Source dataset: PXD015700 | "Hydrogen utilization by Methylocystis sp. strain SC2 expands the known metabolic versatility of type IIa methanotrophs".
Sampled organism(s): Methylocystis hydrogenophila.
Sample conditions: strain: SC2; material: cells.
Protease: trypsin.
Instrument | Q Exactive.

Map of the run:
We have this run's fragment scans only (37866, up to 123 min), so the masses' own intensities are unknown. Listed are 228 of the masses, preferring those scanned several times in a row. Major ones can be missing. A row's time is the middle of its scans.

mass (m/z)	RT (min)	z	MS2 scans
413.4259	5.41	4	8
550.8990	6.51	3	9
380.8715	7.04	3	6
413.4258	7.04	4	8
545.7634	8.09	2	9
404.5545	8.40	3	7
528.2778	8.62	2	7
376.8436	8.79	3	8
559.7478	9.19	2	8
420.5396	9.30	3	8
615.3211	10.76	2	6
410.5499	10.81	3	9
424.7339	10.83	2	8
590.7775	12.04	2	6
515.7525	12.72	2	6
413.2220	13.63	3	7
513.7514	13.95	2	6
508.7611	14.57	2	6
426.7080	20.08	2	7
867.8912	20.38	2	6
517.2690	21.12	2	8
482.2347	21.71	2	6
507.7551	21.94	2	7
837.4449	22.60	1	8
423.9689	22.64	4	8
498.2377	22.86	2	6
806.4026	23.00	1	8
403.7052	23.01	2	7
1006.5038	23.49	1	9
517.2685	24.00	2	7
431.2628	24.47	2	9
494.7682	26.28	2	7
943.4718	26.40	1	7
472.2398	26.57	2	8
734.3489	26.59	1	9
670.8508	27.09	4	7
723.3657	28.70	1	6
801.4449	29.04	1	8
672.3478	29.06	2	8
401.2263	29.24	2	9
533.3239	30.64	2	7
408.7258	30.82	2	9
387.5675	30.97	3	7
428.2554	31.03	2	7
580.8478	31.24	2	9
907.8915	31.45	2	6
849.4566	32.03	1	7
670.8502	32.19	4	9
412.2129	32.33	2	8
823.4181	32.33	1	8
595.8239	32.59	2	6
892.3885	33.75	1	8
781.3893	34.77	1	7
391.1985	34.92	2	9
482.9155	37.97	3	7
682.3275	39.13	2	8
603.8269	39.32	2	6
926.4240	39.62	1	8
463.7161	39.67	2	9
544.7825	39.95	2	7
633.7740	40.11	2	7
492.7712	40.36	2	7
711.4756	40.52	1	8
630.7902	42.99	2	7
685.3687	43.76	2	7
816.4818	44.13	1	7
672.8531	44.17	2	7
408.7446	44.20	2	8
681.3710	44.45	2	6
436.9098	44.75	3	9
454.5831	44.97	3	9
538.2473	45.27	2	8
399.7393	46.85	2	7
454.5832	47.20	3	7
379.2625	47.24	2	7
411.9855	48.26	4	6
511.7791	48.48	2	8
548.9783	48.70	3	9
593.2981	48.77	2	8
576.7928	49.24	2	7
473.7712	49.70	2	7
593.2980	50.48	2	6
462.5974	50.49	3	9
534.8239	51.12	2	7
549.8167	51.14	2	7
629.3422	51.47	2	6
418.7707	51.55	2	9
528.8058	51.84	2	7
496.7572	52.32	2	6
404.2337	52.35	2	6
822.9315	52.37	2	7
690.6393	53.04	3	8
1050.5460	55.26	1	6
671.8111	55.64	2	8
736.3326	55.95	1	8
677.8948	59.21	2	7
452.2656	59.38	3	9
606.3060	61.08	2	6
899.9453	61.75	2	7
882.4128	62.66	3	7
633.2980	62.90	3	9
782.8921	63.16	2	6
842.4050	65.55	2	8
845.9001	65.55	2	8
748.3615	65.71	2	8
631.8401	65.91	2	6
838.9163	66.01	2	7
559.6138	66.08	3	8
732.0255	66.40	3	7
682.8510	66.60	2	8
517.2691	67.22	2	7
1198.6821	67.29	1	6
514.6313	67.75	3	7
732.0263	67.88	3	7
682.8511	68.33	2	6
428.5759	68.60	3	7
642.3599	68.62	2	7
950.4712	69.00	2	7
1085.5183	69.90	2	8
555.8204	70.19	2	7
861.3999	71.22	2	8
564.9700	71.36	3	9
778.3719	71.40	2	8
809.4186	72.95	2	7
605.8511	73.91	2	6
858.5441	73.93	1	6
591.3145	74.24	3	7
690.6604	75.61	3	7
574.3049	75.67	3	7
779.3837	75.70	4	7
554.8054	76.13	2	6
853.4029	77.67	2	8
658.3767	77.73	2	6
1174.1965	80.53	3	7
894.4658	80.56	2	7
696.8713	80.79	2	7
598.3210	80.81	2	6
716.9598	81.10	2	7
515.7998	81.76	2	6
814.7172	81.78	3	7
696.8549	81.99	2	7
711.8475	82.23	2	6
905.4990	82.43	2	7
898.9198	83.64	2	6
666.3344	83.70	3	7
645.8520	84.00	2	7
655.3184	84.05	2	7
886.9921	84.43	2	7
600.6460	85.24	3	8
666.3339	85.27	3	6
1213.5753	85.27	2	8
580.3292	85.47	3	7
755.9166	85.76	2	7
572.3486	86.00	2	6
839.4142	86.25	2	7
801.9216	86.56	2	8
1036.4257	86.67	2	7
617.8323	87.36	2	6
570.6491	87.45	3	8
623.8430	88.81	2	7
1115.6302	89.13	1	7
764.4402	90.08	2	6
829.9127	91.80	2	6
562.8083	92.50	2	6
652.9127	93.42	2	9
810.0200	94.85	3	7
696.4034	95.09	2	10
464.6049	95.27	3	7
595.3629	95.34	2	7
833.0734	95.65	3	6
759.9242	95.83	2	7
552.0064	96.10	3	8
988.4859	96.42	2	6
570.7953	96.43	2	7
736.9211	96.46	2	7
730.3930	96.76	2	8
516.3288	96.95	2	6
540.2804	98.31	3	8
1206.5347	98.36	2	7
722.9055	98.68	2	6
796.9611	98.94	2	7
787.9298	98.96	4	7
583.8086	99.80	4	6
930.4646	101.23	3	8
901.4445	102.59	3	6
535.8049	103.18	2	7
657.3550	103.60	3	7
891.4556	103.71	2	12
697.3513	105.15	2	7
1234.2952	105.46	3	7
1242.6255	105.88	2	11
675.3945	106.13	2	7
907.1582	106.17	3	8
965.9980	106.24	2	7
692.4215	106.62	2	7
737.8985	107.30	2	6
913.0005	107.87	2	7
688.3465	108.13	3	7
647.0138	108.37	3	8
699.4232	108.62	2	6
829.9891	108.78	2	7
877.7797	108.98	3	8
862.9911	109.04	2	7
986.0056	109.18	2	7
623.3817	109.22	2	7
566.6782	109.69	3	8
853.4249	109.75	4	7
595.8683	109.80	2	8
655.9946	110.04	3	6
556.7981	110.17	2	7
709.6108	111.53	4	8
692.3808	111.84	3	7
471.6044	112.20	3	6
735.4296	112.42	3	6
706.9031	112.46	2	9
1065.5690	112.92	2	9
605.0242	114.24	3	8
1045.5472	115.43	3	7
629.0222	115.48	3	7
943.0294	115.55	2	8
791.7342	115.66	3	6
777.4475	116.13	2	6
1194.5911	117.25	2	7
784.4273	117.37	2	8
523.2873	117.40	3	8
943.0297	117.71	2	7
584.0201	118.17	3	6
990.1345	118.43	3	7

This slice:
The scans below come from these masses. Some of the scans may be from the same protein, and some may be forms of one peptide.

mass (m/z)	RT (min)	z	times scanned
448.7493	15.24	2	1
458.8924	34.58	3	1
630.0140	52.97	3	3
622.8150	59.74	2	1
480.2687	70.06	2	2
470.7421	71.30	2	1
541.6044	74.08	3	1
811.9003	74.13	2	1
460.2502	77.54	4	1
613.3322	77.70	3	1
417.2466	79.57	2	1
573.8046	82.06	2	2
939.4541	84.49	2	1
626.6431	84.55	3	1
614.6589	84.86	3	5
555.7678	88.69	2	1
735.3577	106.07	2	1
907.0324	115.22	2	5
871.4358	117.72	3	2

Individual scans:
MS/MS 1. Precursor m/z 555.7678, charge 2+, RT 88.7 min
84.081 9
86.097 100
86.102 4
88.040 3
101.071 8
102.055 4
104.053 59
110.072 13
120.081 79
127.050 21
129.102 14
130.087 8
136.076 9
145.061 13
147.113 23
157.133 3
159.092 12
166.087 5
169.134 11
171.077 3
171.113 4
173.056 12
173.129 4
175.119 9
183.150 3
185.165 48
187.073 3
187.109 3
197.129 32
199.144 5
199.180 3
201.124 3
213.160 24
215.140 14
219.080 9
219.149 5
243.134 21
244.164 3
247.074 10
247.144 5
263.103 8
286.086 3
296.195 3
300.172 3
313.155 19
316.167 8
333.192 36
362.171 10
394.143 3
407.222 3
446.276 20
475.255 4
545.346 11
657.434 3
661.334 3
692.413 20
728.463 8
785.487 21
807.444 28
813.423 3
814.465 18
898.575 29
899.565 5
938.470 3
Identified fragments: Imm-K-NH3 at 84.081; Imm-L/I at 86.097; Imm-D at 88.040; Imm-M at 104.053; Imm-F at 120.081; y(1)-H2O at 129.102; y(1)-NH3 at 130.087; a(2) at 145.061; y(1) at 147.113; Imm-W at 159.092; b(2) at 173.056; int(VL-CO) at 185.165; int(VL) at 213.160; int(DM-CO) at 219.080; int(FV-CO) at 219.149; int(DM) at 247.074; int(FV) at 247.144; int(DF) at 263.103; b(3)-H2O at 286.086; int(LW) at 300.172; y(2)-NH3 at 316.167; y(2) at 333.192; int(DFV) at 362.171; int(MDF) at 394.143; y(3) at 446.276; int(DFVL) at 475.255; y(4) at 545.346; y(5) at 692.413; y(6) at 807.444; y(7) at 938.470
Call: GDMDFVLWK 0.99

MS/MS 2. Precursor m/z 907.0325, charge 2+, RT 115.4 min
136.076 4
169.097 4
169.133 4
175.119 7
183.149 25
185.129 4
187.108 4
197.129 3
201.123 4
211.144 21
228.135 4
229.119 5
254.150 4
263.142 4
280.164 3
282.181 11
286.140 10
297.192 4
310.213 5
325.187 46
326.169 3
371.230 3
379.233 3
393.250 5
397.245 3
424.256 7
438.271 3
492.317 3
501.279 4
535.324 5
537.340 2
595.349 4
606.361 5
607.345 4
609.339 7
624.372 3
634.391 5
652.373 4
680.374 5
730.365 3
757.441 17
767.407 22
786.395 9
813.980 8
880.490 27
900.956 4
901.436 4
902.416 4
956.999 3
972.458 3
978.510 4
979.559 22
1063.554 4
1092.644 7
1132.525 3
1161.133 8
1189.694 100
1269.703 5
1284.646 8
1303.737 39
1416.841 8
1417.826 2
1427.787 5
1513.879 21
Identified fragments: none
Call: no reliable match

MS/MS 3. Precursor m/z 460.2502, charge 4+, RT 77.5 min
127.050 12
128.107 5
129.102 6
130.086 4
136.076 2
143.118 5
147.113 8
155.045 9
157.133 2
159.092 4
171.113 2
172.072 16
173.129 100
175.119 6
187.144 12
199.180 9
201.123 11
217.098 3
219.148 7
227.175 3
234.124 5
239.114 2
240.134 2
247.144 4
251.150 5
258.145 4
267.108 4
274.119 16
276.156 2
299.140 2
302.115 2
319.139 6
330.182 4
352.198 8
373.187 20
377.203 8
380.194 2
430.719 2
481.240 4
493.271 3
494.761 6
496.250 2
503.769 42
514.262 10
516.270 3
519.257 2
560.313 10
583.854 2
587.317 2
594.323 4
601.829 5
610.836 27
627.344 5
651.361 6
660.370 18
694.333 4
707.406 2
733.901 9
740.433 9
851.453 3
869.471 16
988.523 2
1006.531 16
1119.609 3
Identified fragments: y(1)-H2O at 129.102; y(1)-NH3 at 130.086; int(LG-CO) at 143.118; y(1) at 147.113; int(LG) at 171.113; int(GN) at 172.072; a(2) at 173.129; int(LL-CO) at 199.180; b(2) at 201.123; int(FV-CO) at 219.148; int(LL) at 227.175; int(HT) at 239.114; b(3)-H2O at 240.134; int(FV) at 247.144; int(IH) at 251.150; b(3) at 258.145; int(HE) at 267.108; y(2) at 276.156; int(GNF) at 319.139; int(TIH) at 352.198; y(3) at 377.203; int(IHE) at 380.194; int(TIHE) at 481.240; y(8)-H2O++ at 494.761; y(4)-H2O at 496.250; y(8)++ at 503.769; y(4) at 514.262; b(5) at 519.257; y(9)++ at 560.313; y(10)-H2O++ at 601.829; y(10)++ at 610.836; y(5) at 627.344; y(11)-H2O++ at 651.361; y(11)++ at 660.370; y(12)++ at 733.901; y(6) at 740.433; y(7) at 869.471; y(8)-H2O at 988.523; y(8) at 1006.531; y(9) at 1119.609
Call: SLGNFVTIHELLHTEK 0.99

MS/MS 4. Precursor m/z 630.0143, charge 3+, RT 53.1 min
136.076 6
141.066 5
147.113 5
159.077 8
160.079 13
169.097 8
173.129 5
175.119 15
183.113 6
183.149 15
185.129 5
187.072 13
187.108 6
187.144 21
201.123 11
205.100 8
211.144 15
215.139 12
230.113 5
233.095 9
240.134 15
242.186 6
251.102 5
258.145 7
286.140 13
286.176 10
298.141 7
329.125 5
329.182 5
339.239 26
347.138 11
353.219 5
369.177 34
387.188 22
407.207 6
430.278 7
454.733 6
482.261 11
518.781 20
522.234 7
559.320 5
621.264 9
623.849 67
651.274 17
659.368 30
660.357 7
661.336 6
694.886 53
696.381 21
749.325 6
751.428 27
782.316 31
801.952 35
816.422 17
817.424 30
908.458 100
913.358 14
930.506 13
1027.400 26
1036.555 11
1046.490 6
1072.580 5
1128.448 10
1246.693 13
Identified fragments: none
Call: unidentified

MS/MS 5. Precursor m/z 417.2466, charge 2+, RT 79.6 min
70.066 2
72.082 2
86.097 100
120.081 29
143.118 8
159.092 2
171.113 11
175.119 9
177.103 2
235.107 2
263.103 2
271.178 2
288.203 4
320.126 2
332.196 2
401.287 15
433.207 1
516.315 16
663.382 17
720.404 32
Identified fragments: Imm-L/I at 86.097; Imm-F at 120.081; a(2) at 143.118; b(2) at 171.113; y(1) at 175.119; int(FD-CO) at 235.107; int(FD) at 263.103; y(2)-NH3 at 271.178; y(2) at 288.203; int(GFD) at 320.126; y(5)++ at 332.196; y(3) at 401.287; b(4) at 433.207; y(4) at 516.315; y(5) at 663.382; y(6) at 720.404
Call: LGFDILR 0.99

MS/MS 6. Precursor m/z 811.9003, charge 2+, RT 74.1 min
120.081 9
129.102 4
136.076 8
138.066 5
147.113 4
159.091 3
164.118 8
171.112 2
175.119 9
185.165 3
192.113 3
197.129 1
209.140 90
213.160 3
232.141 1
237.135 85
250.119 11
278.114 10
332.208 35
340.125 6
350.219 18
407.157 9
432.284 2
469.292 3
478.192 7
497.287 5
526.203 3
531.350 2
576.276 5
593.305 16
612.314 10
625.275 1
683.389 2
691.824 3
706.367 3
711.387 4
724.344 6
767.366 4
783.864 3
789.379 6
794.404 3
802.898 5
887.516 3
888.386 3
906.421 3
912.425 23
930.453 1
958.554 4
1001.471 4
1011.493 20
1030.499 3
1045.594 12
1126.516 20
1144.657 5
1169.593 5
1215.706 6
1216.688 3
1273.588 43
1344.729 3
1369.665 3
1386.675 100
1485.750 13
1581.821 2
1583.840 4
Identified fragments: Imm-F at 120.081; Imm-Y at 136.076; y(1) at 175.119; int(VL-CO) at 185.165; a(2) at 209.140; int(VL) at 213.160; y(2) at 232.141; b(2) at 237.135; b(3)-H2O at 332.208; b(3) at 350.219; a(4) at 469.292; b(4) at 497.287; y(5)-NH3 at 576.276; y(5) at 593.305; b(5) at 612.314; a(6) at 683.389; b(6) at 711.387; y(6) at 724.344; parent-H2O++ at 802.898; y(8) at 912.425; y(9) at 1011.493; b(9) at 1030.499; y(10) at 1126.516; y(11) at 1273.588; y(12) at 1386.675; y(13) at 1485.750
Call: HVLFDVTSMPTYGR 0.99

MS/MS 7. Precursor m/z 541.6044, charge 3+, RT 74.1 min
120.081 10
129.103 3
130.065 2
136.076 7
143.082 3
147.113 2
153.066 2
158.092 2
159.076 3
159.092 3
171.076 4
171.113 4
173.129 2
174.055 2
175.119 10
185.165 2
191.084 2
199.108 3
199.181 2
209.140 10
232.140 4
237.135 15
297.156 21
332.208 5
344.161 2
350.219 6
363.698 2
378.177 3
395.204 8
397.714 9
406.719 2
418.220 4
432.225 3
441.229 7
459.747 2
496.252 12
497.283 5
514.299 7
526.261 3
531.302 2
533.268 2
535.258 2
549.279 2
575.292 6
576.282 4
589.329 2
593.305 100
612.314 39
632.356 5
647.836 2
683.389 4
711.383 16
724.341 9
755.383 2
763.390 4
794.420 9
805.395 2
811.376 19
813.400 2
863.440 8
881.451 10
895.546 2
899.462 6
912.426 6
Same neutral mass as scan 6, at another charge and at about the same time. Shared peaks include that scan's b(4), b(5), b(6), y(1), y(2), y(5), y(6) and y(8).
Identified fragments: Imm-F at 120.081; Imm-Y at 136.076; y(1)-NH3 at 158.092; int(PT-CO) at 171.113; y(1) at 175.119; int(PT) at 199.108; a(2) at 209.140; y(2) at 232.140; b(2) at 237.135; y(5)++ at 297.156; b(3)-H2O at 332.208; b(3) at 350.219; y(3)-NH3 at 378.177; y(3) at 395.204; b(7)-H2O++ at 397.714; b(7)++ at 406.719; b(8)-H2O++ at 441.229; y(4) at 496.252; b(4) at 497.283; y(5)-H2O at 575.292; y(5)-NH3 at 576.282; y(5) at 593.305; b(5) at 612.314; a(6) at 683.389; b(6) at 711.383; y(6) at 724.341; b(7)-H2O at 794.420; y(7) at 811.376; b(8)-H2O at 881.451; b(8) at 899.462; y(8) at 912.426
Call: HVLFDVTSMPTYGR 0.99

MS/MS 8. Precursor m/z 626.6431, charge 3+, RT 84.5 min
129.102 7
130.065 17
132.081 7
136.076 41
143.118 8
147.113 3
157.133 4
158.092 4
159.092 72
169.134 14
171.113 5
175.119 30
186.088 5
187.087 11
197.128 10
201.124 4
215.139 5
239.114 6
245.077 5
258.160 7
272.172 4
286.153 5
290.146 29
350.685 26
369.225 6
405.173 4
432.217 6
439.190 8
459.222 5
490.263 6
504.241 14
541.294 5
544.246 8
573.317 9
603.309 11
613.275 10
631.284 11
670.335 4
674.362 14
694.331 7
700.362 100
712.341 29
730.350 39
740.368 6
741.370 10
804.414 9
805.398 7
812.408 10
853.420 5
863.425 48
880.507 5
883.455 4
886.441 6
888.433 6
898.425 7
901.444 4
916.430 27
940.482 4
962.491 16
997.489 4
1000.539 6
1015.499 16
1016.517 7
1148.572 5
Identified fragments: Imm-Y at 136.076; y(1)-NH3 at 158.092; Imm-W at 159.092; int(PV-CO) at 169.134; y(1) at 175.119; int(PV) at 197.128; b(2) at 239.114; int(VW-CO) at 258.160; int(VW) at 286.153; y(2) at 290.146; y(6)++ at 350.685; y(3) at 405.173; y(7)++ at 432.217; y(4) at 504.241; b(5) at 544.246; y(5) at 603.309; b(6)-H2O at 613.275; b(6) at 631.284; y(6) at 700.362; b(7)-H2O at 712.341; b(7) at 730.350; y(7) at 863.425; a(8) at 888.433; b(8)-H2O at 898.425; b(8) at 916.430; y(8) at 962.491; b(9)-H2O at 997.489; b(9) at 1015.499; y(9) at 1148.572
Call: HTSFASVWVYPVVDDR 0.99

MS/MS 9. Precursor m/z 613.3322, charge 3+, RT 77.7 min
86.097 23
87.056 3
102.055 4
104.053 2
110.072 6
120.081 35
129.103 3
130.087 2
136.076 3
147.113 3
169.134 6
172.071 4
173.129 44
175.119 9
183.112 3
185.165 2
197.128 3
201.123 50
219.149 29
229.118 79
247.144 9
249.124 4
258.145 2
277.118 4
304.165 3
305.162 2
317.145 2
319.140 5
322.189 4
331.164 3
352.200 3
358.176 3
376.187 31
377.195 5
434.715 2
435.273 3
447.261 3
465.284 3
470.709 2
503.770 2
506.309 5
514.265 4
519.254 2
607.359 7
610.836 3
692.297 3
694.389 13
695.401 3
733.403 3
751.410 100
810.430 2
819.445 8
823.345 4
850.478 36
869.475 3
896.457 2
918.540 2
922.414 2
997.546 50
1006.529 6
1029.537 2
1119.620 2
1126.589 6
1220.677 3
The same neutral mass as scan 3, at another charge and at about the same time. The peaks in common include that scan's b(5), y(1), y(4), y(7), y(8), y(8)++, y(9) and y(10)++.
Identified fragments: Imm-L/I at 86.097; Imm-N at 87.056; Imm-E at 102.055; Imm-H at 110.072; Imm-F at 120.081; y(1)-H2O at 129.103; y(1)-NH3 at 130.087; y(1) at 147.113; a(2) at 173.129; b(2)-H2O at 183.112; b(2) at 201.123; y(4)-NH3++ at 249.124; b(3) at 258.145; int(GNF) at 319.140; int(TIH) at 352.200; int(LLHT) at 465.284; y(8)++ at 503.770; y(4) at 514.265; b(5) at 519.254; y(10)++ at 610.836; y(14)-H2O++ at 810.430; y(14)++ at 819.445; y(7) at 869.475; y(8) at 1006.529; y(9) at 1119.620; y(10) at 1220.677
Call: SLGNFVTIHELLHTEK 0.99
Probably co-isolated: VEFVGSTAIFR (2+), giving y(1) at 175.119; b(2) at 229.118; y(2) at 322.189; b(3) at 376.187; y(3) at 435.273; y(4) at 506.309; y(5) at 607.359; y(6) at 694.389; y(7) at 751.410; y(8) at 850.478; y(9) at 997.546; y(10) at 1126.589

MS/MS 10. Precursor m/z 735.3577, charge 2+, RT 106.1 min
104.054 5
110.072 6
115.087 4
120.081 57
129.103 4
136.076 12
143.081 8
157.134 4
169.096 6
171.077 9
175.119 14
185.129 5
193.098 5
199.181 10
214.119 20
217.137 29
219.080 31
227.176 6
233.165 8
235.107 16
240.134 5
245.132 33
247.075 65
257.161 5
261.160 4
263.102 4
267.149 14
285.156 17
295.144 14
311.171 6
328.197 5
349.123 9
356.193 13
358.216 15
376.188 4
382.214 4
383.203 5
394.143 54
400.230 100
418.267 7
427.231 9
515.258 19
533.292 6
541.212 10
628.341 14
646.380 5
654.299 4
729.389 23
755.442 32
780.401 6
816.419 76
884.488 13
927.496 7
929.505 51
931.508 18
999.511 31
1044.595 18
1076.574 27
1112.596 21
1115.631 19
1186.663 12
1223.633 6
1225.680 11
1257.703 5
Identified fragments: none
Call: unidentified
Seems to contain ions of: AAAAAAIDAVIDGITK (2+), giving b(2) at 143.081; b(3) at 214.119; b(4) at 285.156; b(5) at 356.193; y(4) at 418.267; b(6) at 427.231; y(5) at 533.292; y(6) at 646.380; y(9) at 931.508; y(10) at 1044.595; y(11) at 1115.631; y(12) at 1186.663; y(13) at 1257.703

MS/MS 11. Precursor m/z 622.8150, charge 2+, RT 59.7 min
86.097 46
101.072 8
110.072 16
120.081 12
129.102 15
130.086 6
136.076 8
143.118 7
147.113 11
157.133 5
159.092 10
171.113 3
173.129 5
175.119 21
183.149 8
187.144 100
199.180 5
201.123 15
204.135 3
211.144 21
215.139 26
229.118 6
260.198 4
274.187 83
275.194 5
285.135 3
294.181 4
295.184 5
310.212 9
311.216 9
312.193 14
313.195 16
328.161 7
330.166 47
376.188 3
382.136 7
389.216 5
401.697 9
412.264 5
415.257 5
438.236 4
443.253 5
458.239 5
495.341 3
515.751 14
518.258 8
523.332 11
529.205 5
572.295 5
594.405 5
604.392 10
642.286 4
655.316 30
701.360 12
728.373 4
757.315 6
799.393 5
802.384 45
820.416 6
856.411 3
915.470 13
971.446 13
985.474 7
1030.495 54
Identified fragments: Imm-L/I at 86.097; Imm-H at 110.072; Imm-F at 120.081; y(1) at 175.119; a(2) at 187.144; int(ID-CO) at 201.123; b(2) at 215.139; int(ID) at 229.118; y(2) at 274.187; int(FH) at 285.135; y(5)++ at 328.161; b(3) at 330.166; int(DIF) at 376.188; int(HED) at 382.136; y(3) at 389.216; y(6)++ at 401.697; a(4) at 415.257; b(4) at 443.253; y(7)++ at 458.239; y(8)++ at 515.751; y(4) at 518.258; int(FHED) at 529.205; y(9)++ at 572.295; y(5) at 655.316; y(6) at 802.384; y(7) at 915.470; b(8) at 971.446; y(8) at 1030.495
Call: TIDIFHEDVR 0.99

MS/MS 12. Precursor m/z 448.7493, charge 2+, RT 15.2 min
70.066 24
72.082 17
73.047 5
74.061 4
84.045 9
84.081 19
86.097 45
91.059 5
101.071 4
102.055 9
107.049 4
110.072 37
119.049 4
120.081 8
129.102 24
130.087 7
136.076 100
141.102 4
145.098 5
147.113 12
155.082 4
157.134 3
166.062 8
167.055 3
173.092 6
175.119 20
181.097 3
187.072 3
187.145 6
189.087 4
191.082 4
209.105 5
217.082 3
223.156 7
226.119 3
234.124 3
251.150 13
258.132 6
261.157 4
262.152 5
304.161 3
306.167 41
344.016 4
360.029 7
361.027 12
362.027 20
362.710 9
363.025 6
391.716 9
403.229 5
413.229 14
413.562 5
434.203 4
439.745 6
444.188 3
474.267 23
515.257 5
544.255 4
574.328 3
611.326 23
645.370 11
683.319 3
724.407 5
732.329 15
Identified fragments: Imm-V at 72.082; Imm-T at 74.061; Imm-E-H2O at 84.045; Imm-L/I at 86.097; Imm-E at 102.055; Imm-H at 110.072; a(2) at 145.098; b(2)-H2O at 155.082; b(2) at 173.092; y(1) at 175.119; y(2) at 304.161; y(5)++ at 306.167; y(6)++ at 362.710; y(3) at 403.229; y(7)++ at 413.229; parent-H2O++ at 439.745; y(4) at 474.267; y(5) at 611.326; y(6) at 724.407
Call: ATIHAVER 0.99

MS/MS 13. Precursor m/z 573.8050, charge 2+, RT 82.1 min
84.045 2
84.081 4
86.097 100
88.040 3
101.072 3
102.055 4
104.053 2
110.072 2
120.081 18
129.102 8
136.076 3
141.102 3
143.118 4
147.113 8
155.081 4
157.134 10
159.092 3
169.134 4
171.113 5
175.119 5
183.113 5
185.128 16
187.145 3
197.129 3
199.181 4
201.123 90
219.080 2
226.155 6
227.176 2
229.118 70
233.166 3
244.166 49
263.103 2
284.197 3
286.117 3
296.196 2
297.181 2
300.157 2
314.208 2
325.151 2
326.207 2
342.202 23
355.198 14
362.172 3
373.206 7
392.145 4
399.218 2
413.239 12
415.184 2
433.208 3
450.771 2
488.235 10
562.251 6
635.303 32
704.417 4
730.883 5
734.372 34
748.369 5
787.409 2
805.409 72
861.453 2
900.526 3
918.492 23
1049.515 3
Identified fragments: Imm-E-H2O at 84.045; Imm-K-NH3 at 84.081; Imm-L/I at 86.097; a(1) at 88.040; Imm-E at 102.055; Imm-F at 120.081; y(1)-H2O at 129.102; int(AV-CO) at 143.118; y(1) at 147.113; int(IA-CO) at 157.134; int(AV) at 171.113; int(IA) at 185.128; int(LI-CO) at 199.181; a(2) at 201.123; y(2)-H2O at 226.155; int(LI) at 227.176; b(2) at 229.118; y(2) at 244.166; int(FD) at 263.103; int(IAV) at 284.197; a(3) at 314.208; b(3) at 342.202; y(3)-H2O at 355.198; int(VFD) at 362.172; y(3) at 373.206; int(FDE) at 392.145; b(4) at 413.239; int(AVFD) at 433.208; y(4) at 488.235; y(5) at 635.303; y(6) at 734.372; y(7) at 805.409; y(8) at 918.492
Call: DLIAVFDEPK 0.99

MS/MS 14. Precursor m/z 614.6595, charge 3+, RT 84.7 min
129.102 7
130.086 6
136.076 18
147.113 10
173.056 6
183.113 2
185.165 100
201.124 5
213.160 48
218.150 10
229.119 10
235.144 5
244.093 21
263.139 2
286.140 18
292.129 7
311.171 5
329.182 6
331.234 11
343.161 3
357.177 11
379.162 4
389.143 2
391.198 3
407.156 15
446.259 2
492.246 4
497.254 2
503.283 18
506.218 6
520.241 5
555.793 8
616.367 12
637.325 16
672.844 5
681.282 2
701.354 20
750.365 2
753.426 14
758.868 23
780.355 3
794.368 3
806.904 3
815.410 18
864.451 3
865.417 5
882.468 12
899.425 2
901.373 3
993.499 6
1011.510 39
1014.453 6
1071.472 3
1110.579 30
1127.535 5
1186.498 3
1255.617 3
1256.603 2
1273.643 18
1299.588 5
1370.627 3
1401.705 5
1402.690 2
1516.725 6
Identified fragments: none
Call: unidentified

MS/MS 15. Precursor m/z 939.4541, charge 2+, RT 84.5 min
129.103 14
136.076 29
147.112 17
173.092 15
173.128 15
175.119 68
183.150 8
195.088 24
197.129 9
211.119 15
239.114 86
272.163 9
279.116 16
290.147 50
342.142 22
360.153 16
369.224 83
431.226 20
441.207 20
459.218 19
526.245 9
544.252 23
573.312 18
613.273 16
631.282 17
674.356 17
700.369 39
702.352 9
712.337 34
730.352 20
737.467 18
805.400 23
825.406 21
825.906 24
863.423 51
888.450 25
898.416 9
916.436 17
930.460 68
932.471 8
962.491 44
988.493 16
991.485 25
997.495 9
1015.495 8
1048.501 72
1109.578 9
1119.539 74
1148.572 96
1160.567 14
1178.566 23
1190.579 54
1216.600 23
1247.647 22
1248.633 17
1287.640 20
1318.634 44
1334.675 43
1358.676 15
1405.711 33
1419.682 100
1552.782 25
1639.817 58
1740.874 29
Same neutral mass as scan 8, in a different charge state and at about the same time. Shared peaks include that scan's b(8), b(9), y(1), y(2), y(6), y(7), y(8) and y(9).
Identified fragments: Imm-Y at 136.076; y(1) at 175.119; int(PV) at 197.129; a(2) at 211.119; b(2) at 239.114; y(2) at 290.147; b(5)-H2O at 526.245; b(5) at 544.252; b(6)-H2O at 613.273; b(6) at 631.282; y(6) at 700.369; b(7)-H2O at 712.337; b(7) at 730.352; y(7) at 863.423; b(8)-H2O at 898.416; b(8) at 916.436; parent-H2O++ at 930.460; y(8) at 962.491; b(9)-H2O at 997.495; b(9) at 1015.495; y(9) at 1148.572; b(10)-H2O at 1160.567; b(10) at 1178.566; y(10) at 1247.647; y(11) at 1334.675; y(12) at 1405.711; y(13) at 1552.782; y(14) at 1639.817; y(15) at 1740.874
Call: HTSFASVWVYPVVDDR 0.90

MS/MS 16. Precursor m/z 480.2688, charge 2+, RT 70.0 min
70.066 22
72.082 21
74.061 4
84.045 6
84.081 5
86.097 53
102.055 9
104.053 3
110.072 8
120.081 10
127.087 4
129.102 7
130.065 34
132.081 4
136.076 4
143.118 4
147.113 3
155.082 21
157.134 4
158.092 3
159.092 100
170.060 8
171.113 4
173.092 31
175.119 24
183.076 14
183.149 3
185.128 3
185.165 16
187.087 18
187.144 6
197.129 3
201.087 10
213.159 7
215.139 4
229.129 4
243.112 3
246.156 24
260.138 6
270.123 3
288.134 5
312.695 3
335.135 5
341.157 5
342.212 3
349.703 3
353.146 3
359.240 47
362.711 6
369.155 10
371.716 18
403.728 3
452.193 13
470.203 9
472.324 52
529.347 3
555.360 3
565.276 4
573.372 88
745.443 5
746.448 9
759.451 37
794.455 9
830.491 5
Identified fragments: Imm-T at 74.061; Imm-E-H2O at 84.045; Imm-L/I at 86.097; a(1) at 102.055; int(LA-CO) at 157.134; y(1)-NH3 at 158.092; Imm-W at 159.092; a(2) at 173.092; y(1) at 175.119; b(2)-H2O at 183.076; int(LA) at 185.128; int(TL-CO) at 187.144; int(TL-H2O) at 197.129; b(2) at 201.087; int(TL) at 215.139; y(2)-NH3 at 229.129; y(2) at 246.156; int(WT-CO) at 260.138; int(WT-H2O) at 270.123; int(WT) at 288.134; y(3)-NH3 at 342.212; y(3) at 359.240; b(3)-H2O at 369.155; y(6)-NH3++ at 371.716; b(4)-H2O at 470.203; y(4) at 472.324; y(5)-H2O at 555.360; y(5) at 573.372; y(6) at 759.451; y(7) at 830.491
Call: EAWTLLAR 0.99

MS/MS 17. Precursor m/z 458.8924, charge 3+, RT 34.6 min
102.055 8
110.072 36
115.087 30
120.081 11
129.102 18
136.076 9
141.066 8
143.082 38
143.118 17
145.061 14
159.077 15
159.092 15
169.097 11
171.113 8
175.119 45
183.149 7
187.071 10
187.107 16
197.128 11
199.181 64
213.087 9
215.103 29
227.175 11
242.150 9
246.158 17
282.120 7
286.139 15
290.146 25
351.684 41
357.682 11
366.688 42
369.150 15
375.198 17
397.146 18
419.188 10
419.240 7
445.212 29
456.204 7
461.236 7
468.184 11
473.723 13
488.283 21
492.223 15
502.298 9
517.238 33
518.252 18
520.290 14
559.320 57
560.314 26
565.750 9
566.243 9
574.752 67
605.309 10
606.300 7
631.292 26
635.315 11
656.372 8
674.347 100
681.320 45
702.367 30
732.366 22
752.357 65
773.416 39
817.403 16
Identified fragments: Imm-E at 102.055; Imm-H at 110.072; Imm-Y at 136.076; y(1) at 175.119; a(2) at 199.181; b(2) at 227.175; int(SGH) at 282.120; y(2) at 290.146; int(DSGH) at 397.146; y(3) at 419.188; y(7)++ at 445.212; y(8)++ at 473.723; y(9)++ at 517.238; y(4) at 518.252; y(10)-H2O++ at 565.750; y(10)-NH3++ at 566.243; y(10)++ at 574.752; b(6)-H2O at 605.309; y(11)++ at 631.292; y(5) at 681.320; y(6) at 752.357
Call: LLDSGHAYVEDR 0.99
Probably co-isolated: AAVDALEAR (2+), giving b(2) at 143.082; b(3) at 242.150; y(2) at 246.158; y(3) at 375.198; y(4) at 488.283; y(5) at 559.320; y(6) at 674.347; y(7) at 773.416

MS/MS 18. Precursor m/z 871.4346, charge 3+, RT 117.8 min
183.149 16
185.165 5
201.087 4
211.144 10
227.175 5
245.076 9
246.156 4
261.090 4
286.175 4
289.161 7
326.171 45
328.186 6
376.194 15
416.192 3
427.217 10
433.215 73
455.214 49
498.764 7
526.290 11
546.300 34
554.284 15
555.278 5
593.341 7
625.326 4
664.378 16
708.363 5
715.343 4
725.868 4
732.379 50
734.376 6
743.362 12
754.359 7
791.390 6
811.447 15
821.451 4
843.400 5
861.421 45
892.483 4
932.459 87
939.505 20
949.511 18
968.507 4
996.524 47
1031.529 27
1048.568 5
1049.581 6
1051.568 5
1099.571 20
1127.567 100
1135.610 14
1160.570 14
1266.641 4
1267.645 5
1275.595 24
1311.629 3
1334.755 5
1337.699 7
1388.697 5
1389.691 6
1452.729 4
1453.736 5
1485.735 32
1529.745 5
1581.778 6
Identified fragments: int(PL-CO) at 183.149; int(AE) at 201.087; int(PL) at 211.144; int(DE) at 245.076; b(3) at 286.175; y(2) at 289.161; int(PLD) at 326.171; y(3) at 376.194; y(4)-NH3 at 416.192; y(4) at 433.215; int(PLDE) at 455.214; b(10)++ at 498.764; y(5) at 546.300; int(PLDEV) at 554.284; b(11)-H2O++ at 555.278; b(6) at 593.341; b(7) at 664.378; y(6) at 732.379; b(15)++ at 791.390; b(8) at 811.447; y(7) at 861.421; y(8) at 932.459; b(9) at 939.505; b(10) at 996.524; y(9) at 1031.529; a(11) at 1099.571; b(11) at 1127.567; y(10) at 1160.570; y(11) at 1275.595; b(13) at 1337.699; b(14) at 1452.729; b(14) iso1 at 1453.736; y(13) at 1485.735; b(15) at 1581.778
Call: TALVAHAFQGMPLDEVAEWLGSNR 0.99

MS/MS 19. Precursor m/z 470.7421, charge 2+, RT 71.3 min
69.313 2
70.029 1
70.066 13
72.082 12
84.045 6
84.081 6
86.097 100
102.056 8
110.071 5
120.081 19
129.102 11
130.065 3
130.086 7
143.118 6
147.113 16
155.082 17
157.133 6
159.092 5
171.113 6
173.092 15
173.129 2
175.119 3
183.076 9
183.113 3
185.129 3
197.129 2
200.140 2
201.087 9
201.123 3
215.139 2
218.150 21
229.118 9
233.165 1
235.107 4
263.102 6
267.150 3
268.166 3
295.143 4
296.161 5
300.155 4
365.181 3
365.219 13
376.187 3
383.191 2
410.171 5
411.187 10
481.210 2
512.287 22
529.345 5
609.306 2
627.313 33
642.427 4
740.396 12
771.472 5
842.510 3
Identified fragments: Imm-E-H2O at 84.045; Imm-K-NH3 at 84.081; Imm-L/I at 86.097; a(1) at 102.056; Imm-F at 120.081; y(1)-H2O at 129.102; y(1)-NH3 at 130.086; y(1) at 147.113; int(AL-CO) at 157.133; a(2) at 173.092; b(2)-H2O at 183.076; int(AL) at 185.129; y(2)-H2O at 200.140; b(2) at 201.087; y(2)-NH3 at 201.123; y(2) at 218.150; int(LD) at 229.118; int(DF-CO) at 235.107; int(DF) at 263.102; int(FF-CO) at 267.150; int(FF) at 295.143; b(3)-H2O at 296.161; int(ALD) at 300.155; y(3) at 365.219; int(LDF) at 376.187; int(DFF) at 410.171; b(4)-H2O at 411.187; int(DFFA) at 481.210; y(4) at 512.287; y(5)-H2O at 609.306; y(5) at 627.313; y(6) at 740.396
Call: EALDFFAK 0.99

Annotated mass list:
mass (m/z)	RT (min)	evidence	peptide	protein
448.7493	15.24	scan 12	ATIHAVER	FAD-binding protein (A0A3G8M5D9)
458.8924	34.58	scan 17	LLDSGHAYVEDR	cysS
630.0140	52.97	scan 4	unlabelled	-
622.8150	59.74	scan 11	TIDIFHEDVR	cysS
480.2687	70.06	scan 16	EAWTLLAR	Sigma-70 family RNA polymerase sigma factor (A0A3G8MC95)
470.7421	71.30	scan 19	EALDFFAK	nosF
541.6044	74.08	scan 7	HVLFDVTSMPTYGR	cysS
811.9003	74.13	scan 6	HVLFDVTSMPTYGR	cysS
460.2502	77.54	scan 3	SLGNFVTIHELLHTEK	cysS
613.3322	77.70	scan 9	SLGNFVTIHELLHTEK	cysS
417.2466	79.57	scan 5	LGFDILR	FAD-binding protein (A0A3G8M5D9)
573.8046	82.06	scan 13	DLIAVFDEPK	Sigma-70 family RNA polymerase sigma factor (A0A3G8MC95)
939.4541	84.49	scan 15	HTSFASVWVYPVVDDR	prfB
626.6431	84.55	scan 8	HTSFASVWVYPVVDDR	prfB
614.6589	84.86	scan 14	unlabelled	-
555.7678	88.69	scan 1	GDMDFVLWK	cysS
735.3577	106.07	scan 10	unlabelled	-
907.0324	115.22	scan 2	unlabelled	-
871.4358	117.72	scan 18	TALVAHAFQGMPLDEVAEWLGSNR	Sigma-70 family RNA polymerase sigma factor (A0A3G8MC95)

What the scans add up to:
- Scans 1, 3, 6, 7, 9, 11 and 17: 5 peptides of Cysteine--tRNA ligase (cysS, A0ABX6EGA6, Methylocystis rosea). These scans cover residues 98-107, 140-165, 188-196 and 282-297 of its 527 residues.
- Scans 5 and 12: 2 peptides of FAD-binding protein (EHO51_10205, A0A3G8M5D9, Methylocystis rosea). These scans cover residues 268-275 and 410-416 of its 497 residues.
- Scans 13, 16 and 18: 3 peptides of Sigma-70 family RNA polymerase sigma factor (EHO51_20035, A0A3G8MC95, Methylocystis rosea). These scans cover residues 97-104, 116-139 and 166-175 of its 193 residues.